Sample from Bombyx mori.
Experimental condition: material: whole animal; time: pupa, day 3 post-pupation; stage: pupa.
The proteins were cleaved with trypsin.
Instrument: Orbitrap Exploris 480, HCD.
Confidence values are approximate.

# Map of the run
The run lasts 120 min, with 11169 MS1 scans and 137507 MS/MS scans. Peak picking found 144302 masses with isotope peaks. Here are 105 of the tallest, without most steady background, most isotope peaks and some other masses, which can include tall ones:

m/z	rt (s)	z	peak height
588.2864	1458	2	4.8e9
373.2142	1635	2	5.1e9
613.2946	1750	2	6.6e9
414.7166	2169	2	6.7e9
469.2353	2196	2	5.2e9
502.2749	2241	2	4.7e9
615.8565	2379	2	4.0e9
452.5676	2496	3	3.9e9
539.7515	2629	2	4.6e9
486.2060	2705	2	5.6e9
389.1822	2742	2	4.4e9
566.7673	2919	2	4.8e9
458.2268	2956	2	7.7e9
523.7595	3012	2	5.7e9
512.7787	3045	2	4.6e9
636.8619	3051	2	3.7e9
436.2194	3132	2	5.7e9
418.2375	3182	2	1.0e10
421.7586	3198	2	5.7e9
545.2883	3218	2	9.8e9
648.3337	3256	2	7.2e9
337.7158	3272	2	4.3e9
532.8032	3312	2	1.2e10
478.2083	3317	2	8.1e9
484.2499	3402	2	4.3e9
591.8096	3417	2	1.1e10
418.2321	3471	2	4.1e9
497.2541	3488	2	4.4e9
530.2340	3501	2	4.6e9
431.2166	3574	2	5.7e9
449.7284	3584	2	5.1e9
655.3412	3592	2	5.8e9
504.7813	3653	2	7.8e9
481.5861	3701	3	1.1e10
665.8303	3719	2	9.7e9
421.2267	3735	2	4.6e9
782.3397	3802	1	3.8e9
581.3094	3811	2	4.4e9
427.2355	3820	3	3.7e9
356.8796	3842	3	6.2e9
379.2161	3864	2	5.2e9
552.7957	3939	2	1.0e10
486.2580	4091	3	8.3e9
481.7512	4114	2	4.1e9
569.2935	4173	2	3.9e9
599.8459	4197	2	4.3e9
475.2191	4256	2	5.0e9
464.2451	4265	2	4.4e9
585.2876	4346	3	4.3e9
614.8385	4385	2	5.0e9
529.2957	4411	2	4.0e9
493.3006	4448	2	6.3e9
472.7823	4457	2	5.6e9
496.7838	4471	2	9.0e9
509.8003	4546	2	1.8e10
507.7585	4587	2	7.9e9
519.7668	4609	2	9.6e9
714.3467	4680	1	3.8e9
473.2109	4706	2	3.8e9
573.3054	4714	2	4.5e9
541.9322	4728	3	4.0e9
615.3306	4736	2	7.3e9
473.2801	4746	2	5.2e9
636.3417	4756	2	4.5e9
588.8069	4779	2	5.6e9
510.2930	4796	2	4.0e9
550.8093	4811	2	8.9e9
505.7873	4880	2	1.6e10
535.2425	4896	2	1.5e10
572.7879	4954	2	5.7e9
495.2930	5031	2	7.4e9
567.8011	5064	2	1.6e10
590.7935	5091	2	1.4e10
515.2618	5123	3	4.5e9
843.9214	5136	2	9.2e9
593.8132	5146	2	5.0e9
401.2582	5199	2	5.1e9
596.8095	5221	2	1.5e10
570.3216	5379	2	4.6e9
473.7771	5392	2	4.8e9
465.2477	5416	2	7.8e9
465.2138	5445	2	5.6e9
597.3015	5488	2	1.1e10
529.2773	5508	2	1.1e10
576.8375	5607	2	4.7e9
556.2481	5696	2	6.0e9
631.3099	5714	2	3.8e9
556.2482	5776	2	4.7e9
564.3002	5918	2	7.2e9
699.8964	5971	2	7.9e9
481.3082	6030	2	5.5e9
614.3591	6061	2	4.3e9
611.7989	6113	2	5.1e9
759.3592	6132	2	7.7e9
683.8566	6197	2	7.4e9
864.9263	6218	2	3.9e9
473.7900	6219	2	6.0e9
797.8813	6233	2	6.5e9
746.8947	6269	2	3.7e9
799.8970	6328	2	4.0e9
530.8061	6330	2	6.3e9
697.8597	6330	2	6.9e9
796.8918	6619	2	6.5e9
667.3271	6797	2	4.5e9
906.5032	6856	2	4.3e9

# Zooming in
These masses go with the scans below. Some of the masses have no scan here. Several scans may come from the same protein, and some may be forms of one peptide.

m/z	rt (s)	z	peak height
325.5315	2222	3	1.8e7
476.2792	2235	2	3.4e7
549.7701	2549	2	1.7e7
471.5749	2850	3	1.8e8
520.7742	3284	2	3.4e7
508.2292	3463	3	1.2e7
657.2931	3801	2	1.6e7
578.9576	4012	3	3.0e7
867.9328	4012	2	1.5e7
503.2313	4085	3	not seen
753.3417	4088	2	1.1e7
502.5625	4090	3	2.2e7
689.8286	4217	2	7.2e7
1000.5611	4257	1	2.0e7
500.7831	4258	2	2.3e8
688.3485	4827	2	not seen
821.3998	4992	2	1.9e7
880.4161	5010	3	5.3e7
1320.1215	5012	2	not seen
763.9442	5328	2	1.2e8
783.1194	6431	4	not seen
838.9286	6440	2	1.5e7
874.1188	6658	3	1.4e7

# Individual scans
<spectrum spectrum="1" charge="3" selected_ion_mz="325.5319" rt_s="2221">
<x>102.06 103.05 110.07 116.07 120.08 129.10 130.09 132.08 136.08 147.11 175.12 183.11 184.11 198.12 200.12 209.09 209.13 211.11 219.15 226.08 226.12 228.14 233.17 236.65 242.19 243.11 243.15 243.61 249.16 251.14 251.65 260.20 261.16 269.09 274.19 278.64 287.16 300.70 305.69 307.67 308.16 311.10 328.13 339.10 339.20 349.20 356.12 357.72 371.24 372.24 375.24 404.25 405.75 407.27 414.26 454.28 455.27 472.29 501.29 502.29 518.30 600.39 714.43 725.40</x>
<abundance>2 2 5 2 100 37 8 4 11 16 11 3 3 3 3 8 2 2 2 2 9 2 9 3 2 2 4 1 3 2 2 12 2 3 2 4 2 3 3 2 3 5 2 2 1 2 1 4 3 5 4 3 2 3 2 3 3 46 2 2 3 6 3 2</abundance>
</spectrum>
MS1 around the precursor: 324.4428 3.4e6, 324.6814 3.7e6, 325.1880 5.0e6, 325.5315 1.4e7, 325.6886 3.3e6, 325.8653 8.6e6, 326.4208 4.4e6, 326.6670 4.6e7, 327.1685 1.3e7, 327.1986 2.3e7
Interpreted peaks: 175.12 y1, 274.19 y2, 375.24 y3, 472.29 y4, 236.65 y4^2, 600.39 y5, 300.70 y5^2, 714.43 y6, 357.72 y6^2, 414.26 y7^2, 261.16 b2, 454.28 y4-18, 455.27 y4-17, 228.14 y4-17^2, 349.20 y6-17^2, 405.75 y7-17^2, 233.17 a2, 243.15 int(NK), 120.08 Imm-F
Match: FLNKPTVR - 99%
Protein: t-SNARE coiled-coil homology domain-containing protein (732925, A0A8R2DJZ1)

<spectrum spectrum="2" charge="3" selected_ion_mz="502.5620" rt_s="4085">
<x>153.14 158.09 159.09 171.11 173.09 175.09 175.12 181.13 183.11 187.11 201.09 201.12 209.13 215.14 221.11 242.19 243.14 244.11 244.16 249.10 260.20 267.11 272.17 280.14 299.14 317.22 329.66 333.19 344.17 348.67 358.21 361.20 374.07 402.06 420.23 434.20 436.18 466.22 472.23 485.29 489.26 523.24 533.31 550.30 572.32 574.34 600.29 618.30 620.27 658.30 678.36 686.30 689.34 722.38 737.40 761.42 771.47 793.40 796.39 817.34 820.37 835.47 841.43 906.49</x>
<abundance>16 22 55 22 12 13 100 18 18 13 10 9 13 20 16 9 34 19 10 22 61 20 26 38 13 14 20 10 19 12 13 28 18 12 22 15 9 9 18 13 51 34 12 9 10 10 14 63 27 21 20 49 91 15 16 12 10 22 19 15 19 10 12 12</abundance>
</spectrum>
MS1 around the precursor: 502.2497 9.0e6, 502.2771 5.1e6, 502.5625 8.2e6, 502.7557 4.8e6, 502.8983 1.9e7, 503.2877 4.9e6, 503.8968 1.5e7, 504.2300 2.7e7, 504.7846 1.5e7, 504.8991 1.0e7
Interpreted peaks: 175.12 y1, 361.20 y2, 489.26 y3, 618.30 y4, 689.34 y5, 820.37 y6, 280.14 b3, 466.22 b4, 523.24 b5, 686.30 b6, 817.34 b7, 158.09 y1-17, 344.17 y2-17, 472.23 y3-17, 600.29 y4-18, 173.09 int(AE-28), 201.09 int(AE), 244.11 int(WG), 159.09 Imm-W
Match: AAHWGYMAEQWR - 99%
Protein: Trehalase (P32358)

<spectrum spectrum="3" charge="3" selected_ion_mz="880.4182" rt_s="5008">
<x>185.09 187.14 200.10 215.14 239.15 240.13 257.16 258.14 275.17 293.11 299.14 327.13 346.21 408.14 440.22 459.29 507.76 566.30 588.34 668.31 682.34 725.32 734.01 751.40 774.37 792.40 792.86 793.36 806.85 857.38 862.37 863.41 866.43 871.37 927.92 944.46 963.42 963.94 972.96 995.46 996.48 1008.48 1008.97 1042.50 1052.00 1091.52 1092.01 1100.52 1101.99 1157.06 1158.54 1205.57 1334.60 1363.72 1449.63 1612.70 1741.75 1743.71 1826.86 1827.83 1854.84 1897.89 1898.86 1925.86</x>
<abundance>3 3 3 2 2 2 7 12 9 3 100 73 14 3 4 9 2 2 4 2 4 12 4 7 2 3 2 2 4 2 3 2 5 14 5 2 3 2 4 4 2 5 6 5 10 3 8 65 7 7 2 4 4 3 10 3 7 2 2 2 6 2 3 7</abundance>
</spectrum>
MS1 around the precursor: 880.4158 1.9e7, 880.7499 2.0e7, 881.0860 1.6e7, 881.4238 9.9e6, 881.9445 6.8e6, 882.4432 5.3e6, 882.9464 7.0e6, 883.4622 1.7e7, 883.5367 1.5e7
Interpreted peaks: 275.17 y2, 346.21 y3, 459.29 y4, 588.34 y5, 751.40 y6, 866.43 y7, 995.46 y8, 1158.54 y9, 972.96 y16^2, 1008.48 y17^2, 1052.00 y18^2, 1100.52 y19^2, 734.01 y19^3, 1157.06 y20^2, 327.13 b2, 440.22 b3, 257.16 y2-18, 258.14 y2-17, 963.94 y16-18^2, 1091.52 y19-18^2, 1092.01 y19-17^2, 299.14 a2, 185.09 int(PS), 200.10 int(AQ), 293.11 int(YE), 408.14 int(YED), 566.30 int(PSAGPR), 1008.97 y17^2 iso1
Match: YYIPSAGPRPESYYEDYELAQK - 99%
Protein: Trehalase (P32358)

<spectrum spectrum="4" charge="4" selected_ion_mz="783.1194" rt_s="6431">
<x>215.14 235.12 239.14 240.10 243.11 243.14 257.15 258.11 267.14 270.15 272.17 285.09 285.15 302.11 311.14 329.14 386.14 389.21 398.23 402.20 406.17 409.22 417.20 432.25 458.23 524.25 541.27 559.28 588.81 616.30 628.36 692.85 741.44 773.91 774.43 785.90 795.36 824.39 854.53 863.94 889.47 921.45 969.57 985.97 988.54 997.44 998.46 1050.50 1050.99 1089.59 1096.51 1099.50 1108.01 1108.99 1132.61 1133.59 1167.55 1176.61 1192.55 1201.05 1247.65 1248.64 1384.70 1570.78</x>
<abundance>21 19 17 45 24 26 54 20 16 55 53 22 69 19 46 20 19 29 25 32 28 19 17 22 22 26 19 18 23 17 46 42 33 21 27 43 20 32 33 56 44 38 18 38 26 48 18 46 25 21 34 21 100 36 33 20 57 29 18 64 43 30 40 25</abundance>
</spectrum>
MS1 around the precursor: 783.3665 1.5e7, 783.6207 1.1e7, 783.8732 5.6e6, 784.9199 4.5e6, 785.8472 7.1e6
Interpreted peaks: 272.17 y2, 628.36 y5, 741.44 y6, 854.53 y7, 1132.61 y9, 1247.65 y10, 1384.70 y11, 692.85 y11^2, 1570.78 y12, 785.90 y12^2, 863.94 y14^2, 921.45 y15^2, 985.97 y16^2, 1050.50 y17^2, 1108.01 y18^2, 1201.05 y19^2, 417.20 b4, 616.30 b6, 1099.50 y18-17^2, 1192.55 y19-17^2, 270.15 b3-18, 389.21 a4, 215.14 int(IE-28), 240.10 int(EQ-18), 243.14 int(IE), 258.11 int(EQ), 302.11 int(WD), 311.14 int(EQA-18), 329.14 int(EQA), 458.23 int(SIEQ)
Match: SSIEQALWDEEDGVWHDYDILNNKPR - 99%
Protein: Trehalase (P32358)

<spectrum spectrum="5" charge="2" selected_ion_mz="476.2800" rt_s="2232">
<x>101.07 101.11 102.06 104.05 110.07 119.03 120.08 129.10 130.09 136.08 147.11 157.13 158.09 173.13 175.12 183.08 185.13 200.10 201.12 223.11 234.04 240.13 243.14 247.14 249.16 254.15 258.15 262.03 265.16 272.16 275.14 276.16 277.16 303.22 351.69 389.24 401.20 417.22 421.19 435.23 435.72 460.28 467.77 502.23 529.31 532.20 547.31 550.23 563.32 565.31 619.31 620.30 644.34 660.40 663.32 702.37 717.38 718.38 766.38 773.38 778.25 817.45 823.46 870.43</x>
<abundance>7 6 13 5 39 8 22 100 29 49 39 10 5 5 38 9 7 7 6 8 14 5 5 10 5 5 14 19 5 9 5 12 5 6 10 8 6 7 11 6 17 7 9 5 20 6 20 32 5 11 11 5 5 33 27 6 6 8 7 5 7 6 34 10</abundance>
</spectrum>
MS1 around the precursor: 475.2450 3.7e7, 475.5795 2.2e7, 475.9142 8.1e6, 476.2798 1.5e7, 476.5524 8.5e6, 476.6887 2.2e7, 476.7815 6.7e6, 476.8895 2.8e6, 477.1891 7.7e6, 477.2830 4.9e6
Interpreted peaks: 147.11 y1, 276.16 y2, 389.24 y3, 460.28 y4, 547.31 y5, 660.40 y6, 823.46 y7, 563.32 b5, 129.10 y1-18, 130.09 y1-17, 258.15 y2-18, 275.14 b2-17, 101.11 a1, 467.77 precursor-17^2, 254.15 int(ISA-18), 272.16 int(ISA), 401.20 int(SALE), 435.23 int(YISA), 102.06 Imm-E, 136.08 Imm-Y
Match: KYISALEK - 99%
Protein: Trehalase (P32358)

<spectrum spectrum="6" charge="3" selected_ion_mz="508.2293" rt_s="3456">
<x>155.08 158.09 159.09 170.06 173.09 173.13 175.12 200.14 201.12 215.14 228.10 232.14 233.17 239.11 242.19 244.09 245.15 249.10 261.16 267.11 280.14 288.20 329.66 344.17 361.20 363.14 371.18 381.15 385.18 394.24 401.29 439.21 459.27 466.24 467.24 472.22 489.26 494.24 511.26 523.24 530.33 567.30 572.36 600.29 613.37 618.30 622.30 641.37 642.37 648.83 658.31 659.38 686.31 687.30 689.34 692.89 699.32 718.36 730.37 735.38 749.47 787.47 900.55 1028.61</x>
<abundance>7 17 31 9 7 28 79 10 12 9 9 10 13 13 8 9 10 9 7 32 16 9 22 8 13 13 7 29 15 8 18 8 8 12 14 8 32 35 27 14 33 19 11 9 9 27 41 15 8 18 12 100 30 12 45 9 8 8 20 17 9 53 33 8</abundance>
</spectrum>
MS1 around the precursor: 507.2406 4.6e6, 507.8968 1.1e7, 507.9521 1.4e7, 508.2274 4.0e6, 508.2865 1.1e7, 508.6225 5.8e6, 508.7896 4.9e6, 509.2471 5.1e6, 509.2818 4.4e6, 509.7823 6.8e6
Interpreted peaks: 175.12 y1, 361.20 y2, 489.26 y3, 618.30 y4, 689.34 y5, 280.14 b3, 523.24 b5, 686.31 b6, 158.09 y1-17, 344.17 y2-17, 600.29 y4-18, 658.31 a6, 159.09 Imm-W
Match: AAHWGYM(ox)AEQWR as its M+1 isotope - 99%
Protein: Trehalase (P32358)

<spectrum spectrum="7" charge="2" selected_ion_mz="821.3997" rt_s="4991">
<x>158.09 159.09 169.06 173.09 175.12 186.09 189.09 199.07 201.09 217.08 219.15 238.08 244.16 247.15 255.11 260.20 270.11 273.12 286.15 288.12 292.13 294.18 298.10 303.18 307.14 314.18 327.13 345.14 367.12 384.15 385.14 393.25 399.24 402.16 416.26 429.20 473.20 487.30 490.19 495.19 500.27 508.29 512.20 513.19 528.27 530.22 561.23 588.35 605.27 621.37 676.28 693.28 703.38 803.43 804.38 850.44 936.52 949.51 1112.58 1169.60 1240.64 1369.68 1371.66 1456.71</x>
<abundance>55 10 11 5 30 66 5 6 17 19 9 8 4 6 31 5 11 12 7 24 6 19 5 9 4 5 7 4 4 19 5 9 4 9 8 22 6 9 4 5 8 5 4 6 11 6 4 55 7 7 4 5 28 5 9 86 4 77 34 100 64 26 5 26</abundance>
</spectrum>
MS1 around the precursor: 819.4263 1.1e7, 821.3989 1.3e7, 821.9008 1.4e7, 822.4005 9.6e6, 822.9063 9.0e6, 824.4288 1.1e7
Interpreted peaks: 175.12 y1, 303.18 y2, 416.26 y3, 487.30 y4, 588.35 y5, 703.38 y6, 850.44 y7, 949.51 y8, 1112.58 y9, 1169.60 y10, 1240.64 y11, 1369.68 y12, 1456.71 y13, 186.09 b2, 273.12 b3, 402.16 b4, 473.20 b5, 530.22 b6, 286.15 y2-17, 399.24 y3-17, 169.06 b2-17, 255.11 b3-18, 384.15 b4-18, 513.19 b6-17, 158.09 a2, 173.09 int(TA), 189.09 int(SE-28), 199.07 int(SE-18), 201.09 int(EA), 217.08 int(SE), 219.15 int(VF-28), 247.15 int(VF), 270.11 int(ASE-18), 288.12 int(ASE), 292.13 int(AGY), 345.14 int(SEAG)
Match: NASEAGYVFDTALQR - 99%
Protein: NADH dehydrogenase [ubiquinone] 1 beta subcomplex subunit 4 (A0A8R2M5Q0)

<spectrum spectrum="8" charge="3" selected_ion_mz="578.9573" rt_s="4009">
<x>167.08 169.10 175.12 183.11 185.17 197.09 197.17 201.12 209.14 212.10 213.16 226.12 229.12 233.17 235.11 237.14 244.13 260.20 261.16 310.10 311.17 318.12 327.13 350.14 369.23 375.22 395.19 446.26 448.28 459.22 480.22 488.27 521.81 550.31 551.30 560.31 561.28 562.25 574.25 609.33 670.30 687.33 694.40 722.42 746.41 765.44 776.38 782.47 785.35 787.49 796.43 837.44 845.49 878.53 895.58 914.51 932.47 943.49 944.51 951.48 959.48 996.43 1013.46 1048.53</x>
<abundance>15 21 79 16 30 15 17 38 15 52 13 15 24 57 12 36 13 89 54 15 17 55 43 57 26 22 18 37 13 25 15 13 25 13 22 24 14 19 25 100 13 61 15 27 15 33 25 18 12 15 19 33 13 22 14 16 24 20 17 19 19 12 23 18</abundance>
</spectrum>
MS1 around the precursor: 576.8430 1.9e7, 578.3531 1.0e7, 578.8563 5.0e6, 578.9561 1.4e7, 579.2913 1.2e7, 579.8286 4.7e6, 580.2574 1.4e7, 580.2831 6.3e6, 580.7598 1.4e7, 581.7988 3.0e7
Interpreted peaks: 260.20 y2, 375.22 y3, 446.26 y4, 609.33 y5, 722.42 y6, 837.44 y7, 951.48 y8, 1048.53 y9, 229.12 b2, 687.33 b6, 1013.46 b9, 670.30 b6-17, 996.43 b9-17, 201.12 a2, 327.13 int(DPN), 350.14 int(YAD), 459.22 int(DKNT)
Match: LDKNTDPNDIYADLK - 99%
Protein: Trehalase (P32358)

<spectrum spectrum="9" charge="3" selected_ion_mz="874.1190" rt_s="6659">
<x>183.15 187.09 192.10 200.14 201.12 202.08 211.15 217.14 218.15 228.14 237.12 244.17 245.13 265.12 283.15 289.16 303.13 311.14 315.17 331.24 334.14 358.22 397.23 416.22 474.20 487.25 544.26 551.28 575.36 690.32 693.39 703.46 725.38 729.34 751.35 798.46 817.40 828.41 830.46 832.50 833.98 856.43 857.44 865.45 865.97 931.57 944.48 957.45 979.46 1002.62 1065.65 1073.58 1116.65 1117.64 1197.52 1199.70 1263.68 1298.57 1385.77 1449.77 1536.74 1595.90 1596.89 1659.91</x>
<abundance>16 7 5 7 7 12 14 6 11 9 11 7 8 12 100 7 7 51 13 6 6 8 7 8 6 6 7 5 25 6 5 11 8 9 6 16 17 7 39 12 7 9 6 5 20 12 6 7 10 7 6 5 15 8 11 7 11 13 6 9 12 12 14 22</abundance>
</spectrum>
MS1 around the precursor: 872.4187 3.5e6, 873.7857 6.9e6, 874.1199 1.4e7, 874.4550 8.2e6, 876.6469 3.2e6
Interpreted peaks: 218.15 y2, 331.24 y3, 575.36 y5, 703.46 y6, 832.50 y7, 931.57 y8, 1116.65 y10, 1263.68 y11, 1449.77 y12, 725.38 y12^2, 1659.91 y14, 830.46 y14^2, 865.97 y15^2, 1073.58 y19^2, 311.14 b2, 474.20 b3, 200.14 y2-18, 201.12 y2-17, 1385.77 y12-64, 693.39 y12-64^2, 1595.90 y14-64, 798.46 y14-64^2, 833.98 y15-64^2, 283.15 a2, 183.15 int(PL-28), 202.08 int(SN), 211.15 int(PL), 217.14 int(PF-28), 228.14 int(NL), 237.12 int(YT-28), 245.13 int(PF), 265.12 int(YT), 303.13 int(TSN), 315.17 int(SNL), 358.22 int(PFL), 397.23 int(PLW), 416.22 int(TSNL), 544.26 int(PLWM(ox)), 1596.89 y14-64 iso1
Match: YFYTSNLAPLWM(ox)NAVEKPFLAK as its M+1 isotope - 98%
Protein: Trehalase (P32358)

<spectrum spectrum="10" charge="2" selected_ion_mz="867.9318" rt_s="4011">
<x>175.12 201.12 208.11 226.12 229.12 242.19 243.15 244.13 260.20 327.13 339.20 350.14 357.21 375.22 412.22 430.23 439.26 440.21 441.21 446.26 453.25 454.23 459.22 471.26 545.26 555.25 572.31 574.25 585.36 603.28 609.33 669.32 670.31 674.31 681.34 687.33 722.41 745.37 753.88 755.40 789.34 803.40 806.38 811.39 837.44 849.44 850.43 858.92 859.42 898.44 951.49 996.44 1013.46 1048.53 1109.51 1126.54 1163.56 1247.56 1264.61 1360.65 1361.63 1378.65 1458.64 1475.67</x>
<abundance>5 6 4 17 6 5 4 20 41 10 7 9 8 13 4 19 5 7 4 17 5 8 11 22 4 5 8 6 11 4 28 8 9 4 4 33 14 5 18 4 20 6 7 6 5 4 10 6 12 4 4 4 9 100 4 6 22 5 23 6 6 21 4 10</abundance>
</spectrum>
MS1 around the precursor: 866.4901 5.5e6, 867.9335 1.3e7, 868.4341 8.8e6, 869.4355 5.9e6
Same neutral mass as scan 8, in a different charge state and at about the same time. Shared peaks include that scan's y2, y3, y4, y5, y6, y7, y8 and y9.
Interpreted peaks: 260.20 y2, 375.22 y3, 446.26 y4, 609.33 y5, 722.41 y6, 837.44 y7, 951.49 y8, 1048.53 y9, 1163.56 y10, 1264.61 y11, 1378.65 y12, 753.88 y13^2, 811.39 y14^2, 229.12 b2, 357.21 b3, 471.26 b4, 572.31 b5, 687.33 b6, 1013.46 b9, 1126.54 b10, 1360.65 b12, 1475.67 b13, 242.19 y2-18, 1361.63 y12-17, 745.37 y13-17^2, 339.20 b3-18, 453.25 b4-18, 454.23 b4-17, 669.32 b6-18, 670.31 b6-17, 996.44 b9-17, 1109.51 b10-17, 1458.64 b13-17, 201.12 a2, 858.92 precursor-18^2, 859.42 precursor-17^2, 243.15 int(KN), 244.13 int(DK), 327.13 int(DPN), 350.14 int(YAD), 440.21 int(PNDI), 459.22 int(DKNT), 603.28 int(PNDIY), 674.31 int(PNDIYA)
Match: LDKNTDPNDIYADLK - 99%
Protein: Trehalase (P32358)

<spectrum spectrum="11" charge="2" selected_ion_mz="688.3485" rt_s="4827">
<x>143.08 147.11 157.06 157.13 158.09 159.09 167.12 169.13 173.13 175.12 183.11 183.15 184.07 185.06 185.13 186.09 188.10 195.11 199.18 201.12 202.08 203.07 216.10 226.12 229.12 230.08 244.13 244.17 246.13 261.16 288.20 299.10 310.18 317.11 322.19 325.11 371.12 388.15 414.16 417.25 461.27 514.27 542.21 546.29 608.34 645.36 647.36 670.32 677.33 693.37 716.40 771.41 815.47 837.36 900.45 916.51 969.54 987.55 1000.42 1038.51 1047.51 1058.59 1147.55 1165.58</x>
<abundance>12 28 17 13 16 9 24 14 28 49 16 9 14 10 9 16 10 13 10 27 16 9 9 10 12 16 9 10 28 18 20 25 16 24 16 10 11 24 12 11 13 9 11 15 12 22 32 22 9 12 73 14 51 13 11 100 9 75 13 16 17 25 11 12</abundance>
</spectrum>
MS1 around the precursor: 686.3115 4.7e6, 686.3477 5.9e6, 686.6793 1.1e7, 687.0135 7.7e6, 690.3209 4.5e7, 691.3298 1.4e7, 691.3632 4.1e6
Interpreted peaks: 147.11 y1, 261.16 y2, 461.27 y4, 608.34 y5, 771.41 y6, 900.45 y7, 1047.51 y8, 201.12 b2, 244.13 y2-17, 183.11 b2-18, 173.13 a2
Match: VTQFEYFTVNK - 99%
Protein: NADH dehydrogenase [ubiquinone] 1 beta subcomplex subunit 4 (A0A8R2M5Q0)

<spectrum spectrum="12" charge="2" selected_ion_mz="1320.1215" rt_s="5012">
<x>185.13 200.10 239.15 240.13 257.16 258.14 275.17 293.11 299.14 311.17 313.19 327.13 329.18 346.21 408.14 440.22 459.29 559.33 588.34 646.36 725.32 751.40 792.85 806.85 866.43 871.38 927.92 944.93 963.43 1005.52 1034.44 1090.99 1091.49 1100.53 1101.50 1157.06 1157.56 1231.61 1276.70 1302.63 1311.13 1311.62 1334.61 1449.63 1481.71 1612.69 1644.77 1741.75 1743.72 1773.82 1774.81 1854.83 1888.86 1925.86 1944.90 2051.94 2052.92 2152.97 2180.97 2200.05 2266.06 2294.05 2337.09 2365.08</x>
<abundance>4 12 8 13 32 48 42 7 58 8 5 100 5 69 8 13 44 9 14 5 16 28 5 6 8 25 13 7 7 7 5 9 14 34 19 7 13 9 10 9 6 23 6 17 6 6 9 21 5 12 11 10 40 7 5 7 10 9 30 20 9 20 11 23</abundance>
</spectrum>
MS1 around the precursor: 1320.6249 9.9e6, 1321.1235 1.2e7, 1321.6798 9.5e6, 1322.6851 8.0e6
The same neutral mass as scan 3, at another charge and at about the same time. Recurring here: scan 3's y2, y3, y4, y5, y6, y7, y19^2 and y20^2.
Interpreted peaks: 275.17 y2, 346.21 y3, 459.29 y4, 588.34 y5, 751.40 y6, 866.43 y7, 1944.90 y16, 2200.05 y19, 1100.53 y19^2, 1157.06 y20^2, 327.13 b2, 440.22 b3, 1005.52 b9, 1231.61 b11, 1481.71 b13, 1644.77 b14, 1773.82 b15, 1888.86 b16, 944.93 b16^2, 2180.97 b18, 1090.99 b18^2, 2294.05 b19, 2365.08 b20, 257.16 y2-18, 258.14 y2-17, 329.18 y3-17, 299.14 a2, 2152.97 a18, 2337.09 a20, 1311.13 precursor-18^2, 1311.62 precursor-17^2, 185.13 int(LA), 200.10 int(AQ), 293.11 int(YE), 313.19 int(LAQ), 408.14 int(YED), 1091.49 b18^2 iso1, 1157.56 y20^2 iso1
Match: YYIPSAGPRPESYYEDYELAQK - 99%
Protein: Trehalase (P32358)

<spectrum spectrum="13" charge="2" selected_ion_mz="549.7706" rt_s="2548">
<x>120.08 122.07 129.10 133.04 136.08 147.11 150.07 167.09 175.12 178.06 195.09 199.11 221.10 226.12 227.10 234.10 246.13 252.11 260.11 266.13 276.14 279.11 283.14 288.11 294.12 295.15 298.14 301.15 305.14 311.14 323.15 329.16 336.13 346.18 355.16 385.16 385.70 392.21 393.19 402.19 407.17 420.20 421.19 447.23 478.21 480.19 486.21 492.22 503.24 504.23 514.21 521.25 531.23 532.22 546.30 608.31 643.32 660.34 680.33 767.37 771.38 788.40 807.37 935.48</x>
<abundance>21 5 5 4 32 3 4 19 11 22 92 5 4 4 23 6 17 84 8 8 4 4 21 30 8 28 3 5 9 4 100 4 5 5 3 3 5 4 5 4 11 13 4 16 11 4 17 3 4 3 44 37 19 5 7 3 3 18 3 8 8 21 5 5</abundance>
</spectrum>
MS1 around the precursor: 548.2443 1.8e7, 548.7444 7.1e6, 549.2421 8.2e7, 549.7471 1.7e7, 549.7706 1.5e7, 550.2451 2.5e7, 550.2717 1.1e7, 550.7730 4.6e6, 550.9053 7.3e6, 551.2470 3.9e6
Interpreted peaks: 175.12 y1, 346.18 y3, 447.23 y4, 546.30 y5, 660.34 y6, 788.40 y7, 935.48 y8, 311.14 b2, 329.16 y3-17, 643.32 y6-17, 771.38 y7-17, 385.70 y7-18^2, 421.19 b3-18, 283.14 a2, 120.08 Imm-F, 136.08 Imm-Y
Match: YFQNVTGNR - 99%
Protein: t-SNARE coiled-coil homology domain-containing protein (732925, A0A8R2DJZ1)

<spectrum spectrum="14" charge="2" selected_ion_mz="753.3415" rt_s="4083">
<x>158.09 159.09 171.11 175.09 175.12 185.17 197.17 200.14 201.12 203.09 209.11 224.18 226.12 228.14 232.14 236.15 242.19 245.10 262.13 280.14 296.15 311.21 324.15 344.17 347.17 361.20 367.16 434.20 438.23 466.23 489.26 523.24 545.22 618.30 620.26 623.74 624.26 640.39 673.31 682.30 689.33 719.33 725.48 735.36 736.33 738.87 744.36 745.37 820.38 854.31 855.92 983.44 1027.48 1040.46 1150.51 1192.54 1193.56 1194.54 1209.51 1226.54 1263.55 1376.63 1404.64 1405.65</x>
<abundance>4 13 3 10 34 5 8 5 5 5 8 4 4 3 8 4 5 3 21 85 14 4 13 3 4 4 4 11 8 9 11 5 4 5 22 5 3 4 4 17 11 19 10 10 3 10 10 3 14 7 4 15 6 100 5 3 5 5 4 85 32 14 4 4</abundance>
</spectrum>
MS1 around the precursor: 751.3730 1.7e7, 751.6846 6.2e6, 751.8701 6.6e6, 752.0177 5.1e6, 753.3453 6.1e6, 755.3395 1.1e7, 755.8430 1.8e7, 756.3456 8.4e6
The same neutral mass as scan 2, in a different charge state and at about the same time. The peaks in common include that scan's b4, b5, y1, y2, y3, y4, y5 and y6.
Interpreted peaks: 175.12 y1, 361.20 y2, 489.26 y3, 618.30 y4, 689.33 y5, 820.38 y6, 983.44 y7, 1040.46 y8, 1226.54 y9, 682.30 y10^2, 280.14 b3, 466.23 b4, 523.24 b5, 158.09 y1-17, 344.17 y2-17, 1209.51 y9-17, 262.13 b3-18, 438.23 a4, 175.09 int(MA-28), 203.09 int(MA), 209.11 int(AH), 296.15 int(HW-28), 324.15 int(HW), 159.09 Imm-W
Match: AAHWGYMAEQWR - 99%
Protein: Trehalase (P32358)

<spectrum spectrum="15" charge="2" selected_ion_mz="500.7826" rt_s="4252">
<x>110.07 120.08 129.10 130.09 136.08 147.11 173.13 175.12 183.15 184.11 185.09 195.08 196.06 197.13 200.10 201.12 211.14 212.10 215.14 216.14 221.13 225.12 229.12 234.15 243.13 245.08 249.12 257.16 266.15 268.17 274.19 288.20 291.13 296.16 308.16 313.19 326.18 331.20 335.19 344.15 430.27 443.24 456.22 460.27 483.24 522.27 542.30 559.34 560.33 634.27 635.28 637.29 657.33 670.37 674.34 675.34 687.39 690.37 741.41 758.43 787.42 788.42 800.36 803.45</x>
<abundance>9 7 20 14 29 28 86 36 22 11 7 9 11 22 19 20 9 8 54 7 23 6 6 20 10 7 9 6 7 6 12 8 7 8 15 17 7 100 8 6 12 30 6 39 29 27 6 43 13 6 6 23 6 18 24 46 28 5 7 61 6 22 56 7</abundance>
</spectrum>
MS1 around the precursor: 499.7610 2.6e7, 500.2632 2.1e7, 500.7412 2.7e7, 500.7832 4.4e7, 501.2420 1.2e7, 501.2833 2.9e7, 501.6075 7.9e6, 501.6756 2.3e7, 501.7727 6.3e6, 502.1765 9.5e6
Interpreted peaks: 175.12 y1, 274.19 y2, 460.27 y3, 559.34 y4, 687.39 y5, 758.43 y6, 243.13 b2, 257.16 y2-17, 443.24 y3-17, 542.30 y4-17, 670.37 y5-17, 741.41 y6-17, 225.12 b2-18, 296.16 b3-18, 215.14 a2, 313.19 int(LAQ)
Match: ELAQVWVR - 99%
Protein: Trehalase (P32358)

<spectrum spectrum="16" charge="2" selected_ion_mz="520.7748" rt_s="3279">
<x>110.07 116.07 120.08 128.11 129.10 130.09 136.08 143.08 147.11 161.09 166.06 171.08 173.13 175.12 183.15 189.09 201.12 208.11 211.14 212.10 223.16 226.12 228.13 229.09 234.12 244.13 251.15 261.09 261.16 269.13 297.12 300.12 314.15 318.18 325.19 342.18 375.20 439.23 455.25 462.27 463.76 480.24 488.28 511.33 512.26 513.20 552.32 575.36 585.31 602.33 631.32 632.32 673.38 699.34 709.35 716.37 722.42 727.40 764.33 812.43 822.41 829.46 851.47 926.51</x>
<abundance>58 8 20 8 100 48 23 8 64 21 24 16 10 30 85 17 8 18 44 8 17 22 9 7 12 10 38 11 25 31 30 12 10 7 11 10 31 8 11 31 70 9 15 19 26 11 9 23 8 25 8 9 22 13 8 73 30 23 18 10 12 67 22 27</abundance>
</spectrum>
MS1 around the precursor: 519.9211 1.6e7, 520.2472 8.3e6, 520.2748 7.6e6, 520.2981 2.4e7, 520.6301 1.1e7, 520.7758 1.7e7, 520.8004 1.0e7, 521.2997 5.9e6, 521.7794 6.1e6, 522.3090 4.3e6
Interpreted peaks: 175.12 y1, 462.27 y4, 575.36 y5, 722.42 y6, 851.47 y7, 189.09 b2, 171.08 b2-18, 300.12 b3-18, 161.09 a2, 120.08 Imm-F
Match: TSEFISTVR as its M+1 isotope - 90%
Protein: t-SNARE coiled-coil homology domain-containing protein (732925, A0A8R2DJZ1)

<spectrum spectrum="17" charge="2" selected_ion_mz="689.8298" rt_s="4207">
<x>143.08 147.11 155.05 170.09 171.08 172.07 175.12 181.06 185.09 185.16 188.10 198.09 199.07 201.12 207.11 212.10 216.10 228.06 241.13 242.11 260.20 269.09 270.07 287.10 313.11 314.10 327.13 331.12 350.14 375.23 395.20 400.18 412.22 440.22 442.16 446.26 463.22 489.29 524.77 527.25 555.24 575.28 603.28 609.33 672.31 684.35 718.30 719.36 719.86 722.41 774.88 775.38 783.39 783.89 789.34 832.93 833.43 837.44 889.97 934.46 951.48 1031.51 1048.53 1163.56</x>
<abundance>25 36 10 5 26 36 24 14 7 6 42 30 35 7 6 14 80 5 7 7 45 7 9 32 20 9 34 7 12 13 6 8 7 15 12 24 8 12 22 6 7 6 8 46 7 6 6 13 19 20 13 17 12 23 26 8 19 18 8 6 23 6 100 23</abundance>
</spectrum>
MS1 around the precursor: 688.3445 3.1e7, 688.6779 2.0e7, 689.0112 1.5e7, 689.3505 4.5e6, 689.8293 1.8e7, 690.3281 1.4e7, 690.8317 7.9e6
Against scan 10, this peptide measures about 356.20 Da lighter. Recurring here: that scan's y3, y4, y5, y6, y7, y8, y9 and y10. Shifted by that mass: that scan's b5 to 216.10 (b2 here), b6 to 331.12 (b3 here).
Interpreted peaks: 147.11 y1, 260.20 y2, 375.23 y3, 446.26 y4, 609.33 y5, 722.41 y6, 837.44 y7, 951.48 y8, 1048.53 y9, 524.77 y9^2, 1163.56 y10, 216.10 b2, 331.12 b3, 934.46 y8-17, 1031.51 y9-17, 198.09 b2-18, 199.07 b2-17, 313.11 b3-18, 314.10 b3-17, 188.10 a2, 212.10 int(PN), 327.13 int(DPN), 350.14 int(YAD), 440.22 int(PNDI), 442.16 int(DPND), 463.22 int(DIYA), 603.28 int(PNDIY)
Match: NTDPNDIYADLK - 99%
Protein: Trehalase (P32358)

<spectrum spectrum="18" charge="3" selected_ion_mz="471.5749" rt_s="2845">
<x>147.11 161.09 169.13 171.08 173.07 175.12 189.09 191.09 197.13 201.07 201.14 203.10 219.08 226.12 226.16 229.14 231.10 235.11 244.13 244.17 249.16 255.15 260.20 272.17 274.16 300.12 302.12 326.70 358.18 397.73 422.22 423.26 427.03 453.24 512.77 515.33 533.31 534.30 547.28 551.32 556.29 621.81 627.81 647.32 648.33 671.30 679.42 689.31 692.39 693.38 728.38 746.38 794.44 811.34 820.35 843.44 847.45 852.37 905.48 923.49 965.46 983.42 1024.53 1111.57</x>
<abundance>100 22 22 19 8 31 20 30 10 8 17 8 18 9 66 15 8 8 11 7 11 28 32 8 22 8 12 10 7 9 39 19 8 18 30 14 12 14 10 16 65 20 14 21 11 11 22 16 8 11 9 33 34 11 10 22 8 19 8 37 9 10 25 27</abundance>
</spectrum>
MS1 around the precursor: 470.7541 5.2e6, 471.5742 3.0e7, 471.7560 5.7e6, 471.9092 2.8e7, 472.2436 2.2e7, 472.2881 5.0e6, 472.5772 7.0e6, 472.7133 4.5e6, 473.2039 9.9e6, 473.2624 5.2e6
Interpreted peaks: -
Match: none found

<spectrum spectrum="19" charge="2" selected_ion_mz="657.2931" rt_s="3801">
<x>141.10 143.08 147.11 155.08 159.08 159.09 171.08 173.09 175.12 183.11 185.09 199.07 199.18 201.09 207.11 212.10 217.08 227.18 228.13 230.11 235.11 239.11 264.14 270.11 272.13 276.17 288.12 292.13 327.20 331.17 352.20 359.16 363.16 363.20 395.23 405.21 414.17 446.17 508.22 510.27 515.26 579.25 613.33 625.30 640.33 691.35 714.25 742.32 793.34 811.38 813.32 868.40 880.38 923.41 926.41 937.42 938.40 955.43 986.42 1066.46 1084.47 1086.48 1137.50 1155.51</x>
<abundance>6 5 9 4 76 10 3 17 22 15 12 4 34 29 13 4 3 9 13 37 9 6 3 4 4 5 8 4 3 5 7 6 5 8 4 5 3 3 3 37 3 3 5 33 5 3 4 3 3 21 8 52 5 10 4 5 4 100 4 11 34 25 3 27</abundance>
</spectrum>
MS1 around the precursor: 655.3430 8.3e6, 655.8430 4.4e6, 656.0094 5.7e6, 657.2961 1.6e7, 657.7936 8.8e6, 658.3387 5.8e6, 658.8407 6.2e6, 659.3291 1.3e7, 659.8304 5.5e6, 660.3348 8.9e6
Interpreted peaks: 175.12 y1, 276.17 y2, 363.20 y3, 510.27 y4, 625.30 y5, 811.38 y6, 868.40 y7, 955.43 y8, 1084.47 y9, 1155.51 y10, 159.08 b2, 230.11 b3, 359.16 b4, 937.42 y8-18, 938.40 y8-17, 1066.46 y9-18, 1137.50 y10-18, 212.10 b3-18, 143.08 int(AA), 173.09 int(AE-28), 199.07 int(ES-18), 201.09 int(AE), 207.11 int(FS-28), 217.08 int(ES), 235.11 int(FS), 270.11 int(AES-18), 272.13 int(AAE), 288.12 int(AES), 446.17 int(SGWD), 159.09 Imm-W
Match: SAAESGWDFSTR - 99%
Protein: Trehalase (P32358)

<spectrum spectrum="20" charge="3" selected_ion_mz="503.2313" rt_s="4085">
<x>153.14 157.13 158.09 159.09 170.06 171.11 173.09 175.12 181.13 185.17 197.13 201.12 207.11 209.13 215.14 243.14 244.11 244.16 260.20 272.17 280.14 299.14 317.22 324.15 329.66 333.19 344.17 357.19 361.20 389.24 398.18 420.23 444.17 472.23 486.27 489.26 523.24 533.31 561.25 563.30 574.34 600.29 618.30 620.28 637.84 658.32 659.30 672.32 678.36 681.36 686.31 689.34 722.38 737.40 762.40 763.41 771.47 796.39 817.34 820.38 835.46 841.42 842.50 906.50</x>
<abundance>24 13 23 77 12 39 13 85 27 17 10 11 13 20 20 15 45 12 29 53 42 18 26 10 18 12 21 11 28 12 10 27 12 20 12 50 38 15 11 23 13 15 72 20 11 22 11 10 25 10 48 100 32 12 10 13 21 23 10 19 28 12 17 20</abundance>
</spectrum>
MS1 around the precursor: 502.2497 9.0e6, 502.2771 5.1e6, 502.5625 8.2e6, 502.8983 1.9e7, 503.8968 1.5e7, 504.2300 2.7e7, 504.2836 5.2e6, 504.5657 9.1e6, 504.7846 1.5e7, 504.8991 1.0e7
Interpreted peaks: 175.12 y1, 361.20 y2, 489.26 y3, 618.30 y4, 689.34 y5, 820.38 y6, 280.14 b3, 523.24 b5, 686.31 b6, 817.34 b7, 158.09 y1-17, 344.17 y2-17, 472.23 y3-17, 600.29 y4-18, 244.11 int(WG), 324.15 int(HW), 159.09 Imm-W
Match: AAHWGYMAEQWR as its M+2 isotope - 99%
Protein: Trehalase (P32358)

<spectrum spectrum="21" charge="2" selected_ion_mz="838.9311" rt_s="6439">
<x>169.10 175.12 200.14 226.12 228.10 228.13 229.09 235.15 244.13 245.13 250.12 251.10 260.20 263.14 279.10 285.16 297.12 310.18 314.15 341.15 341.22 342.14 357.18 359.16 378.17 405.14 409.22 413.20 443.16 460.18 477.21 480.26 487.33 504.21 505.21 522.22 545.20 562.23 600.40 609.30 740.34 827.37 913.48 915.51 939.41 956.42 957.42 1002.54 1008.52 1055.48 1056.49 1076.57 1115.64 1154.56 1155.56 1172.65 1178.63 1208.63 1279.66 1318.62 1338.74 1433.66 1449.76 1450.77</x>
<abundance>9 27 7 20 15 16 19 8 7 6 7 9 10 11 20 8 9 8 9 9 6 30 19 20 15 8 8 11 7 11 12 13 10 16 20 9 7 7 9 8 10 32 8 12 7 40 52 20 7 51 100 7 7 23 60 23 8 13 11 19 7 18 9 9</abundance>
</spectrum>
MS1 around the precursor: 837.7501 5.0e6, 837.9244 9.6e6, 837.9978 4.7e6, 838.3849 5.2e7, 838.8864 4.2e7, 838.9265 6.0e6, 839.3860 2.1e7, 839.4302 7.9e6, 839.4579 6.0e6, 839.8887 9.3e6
Interpreted peaks: 260.20 y2, 487.33 y4, 600.40 y5, 915.51 y8, 1002.54 y9, 1115.64 y10, 1172.65 y11, 1449.76 y13, 228.10 b2, 342.14 b3, 505.21 b4, 562.23 b5, 545.20 b5-17, 314.15 a3, 1450.77 y13 iso1
Match: (ac)-ANNYGLSDAELNLIK - 99%
Protein: NADH dehydrogenase [ubiquinone] 1 beta subcomplex subunit 4 (A0A8R2M5Q0)
Probable second peptide in the scan: GSVDYVVESMEASFR/2 at m/z 838.38, with 175.12 y1, 244.13 b3, 359.16 b4, 409.22 y3, 480.26 y4, 522.22 b5, 609.30 y5, 740.34 y6, 827.37 y7, 956.42 y8, 1055.48 y9, 1154.56 y10

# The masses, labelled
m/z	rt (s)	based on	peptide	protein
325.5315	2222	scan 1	FLNKPTVR	t-SNARE coiled-coil homology domain-containing protein (A0A8R2DJZ1)
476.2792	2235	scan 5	KYISALEK	Trehalase (P32358)
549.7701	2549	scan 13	YFQNVTGNR	t-SNARE coiled-coil homology domain-containing protein (A0A8R2DJZ1)
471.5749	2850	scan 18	unlabelled	-
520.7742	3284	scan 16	TSEFISTVR as its M+1 isotope	t-SNARE coiled-coil homology domain-containing protein (A0A8R2DJZ1)
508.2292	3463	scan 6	AAHWGYM(ox)AEQWR as its M+1 isotope	Trehalase (P32358)
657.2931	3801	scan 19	SAAESGWDFSTR	Trehalase (P32358)
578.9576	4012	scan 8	LDKNTDPNDIYADLK	Trehalase (P32358)
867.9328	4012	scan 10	LDKNTDPNDIYADLK	Trehalase (P32358)
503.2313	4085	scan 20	AAHWGYMAEQWR as its M+2 isotope	Trehalase (P32358)
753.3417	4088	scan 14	AAHWGYMAEQWR	Trehalase (P32358)
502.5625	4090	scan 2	AAHWGYMAEQWR	Trehalase (P32358)
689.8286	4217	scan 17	NTDPNDIYADLK	Trehalase (P32358)
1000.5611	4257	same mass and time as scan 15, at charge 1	ELAQVWVR	Trehalase (P32358)
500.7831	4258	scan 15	ELAQVWVR	Trehalase (P32358)
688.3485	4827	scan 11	VTQFEYFTVNK	NADH dehydrogenase [ubiquinone] 1 beta subcomplex subunit 4 (A0A8R2M5Q0)
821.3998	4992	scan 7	NASEAGYVFDTALQR	NADH dehydrogenase [ubiquinone] 1 beta subcomplex subunit 4 (A0A8R2M5Q0)
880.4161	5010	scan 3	YYIPSAGPRPESYYEDYELAQK	Trehalase (P32358)
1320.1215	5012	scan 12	YYIPSAGPRPESYYEDYELAQK	Trehalase (P32358)
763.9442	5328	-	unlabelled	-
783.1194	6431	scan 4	SSIEQALWDEEDGVWHDYDILNNKPR	Trehalase (P32358)
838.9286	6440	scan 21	(ac)-ANNYGLSDAELNLIK	NADH dehydrogenase [ubiquinone] 1 beta subcomplex subunit 4 (A0A8R2M5Q0)
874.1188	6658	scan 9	YFYTSNLAPLWM(ox)NAVEKPFLAK as its M+1 isotope	Trehalase (P32358)

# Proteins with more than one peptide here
- Scans 1, 13 and 16: 3 peptides of t-SNARE coiled-coil homology domain-containing protein (732925, A0A8R2DJZ1). These scans cover residues 86-94, 100-107 and 336-344 of its 366 residues.
- Scans 2, 3, 4, 5, 6, 8, 9, 10, 12, 14, 15, 17, 19 and 20: 9 peptides of Trehalase (P32358). These scans cover residues 239-246, 271-319, 369-406, 408-429 and 492-499 of its 579 residues.
- Scans 7, 11 and 21: 3 peptides of NADH dehydrogenase [ubiquinone] 1 beta subcomplex subunit 4 (A0A8R2M5Q0). These scans cover residues 2-16, 39-53 and 59-69 of its 235 residues.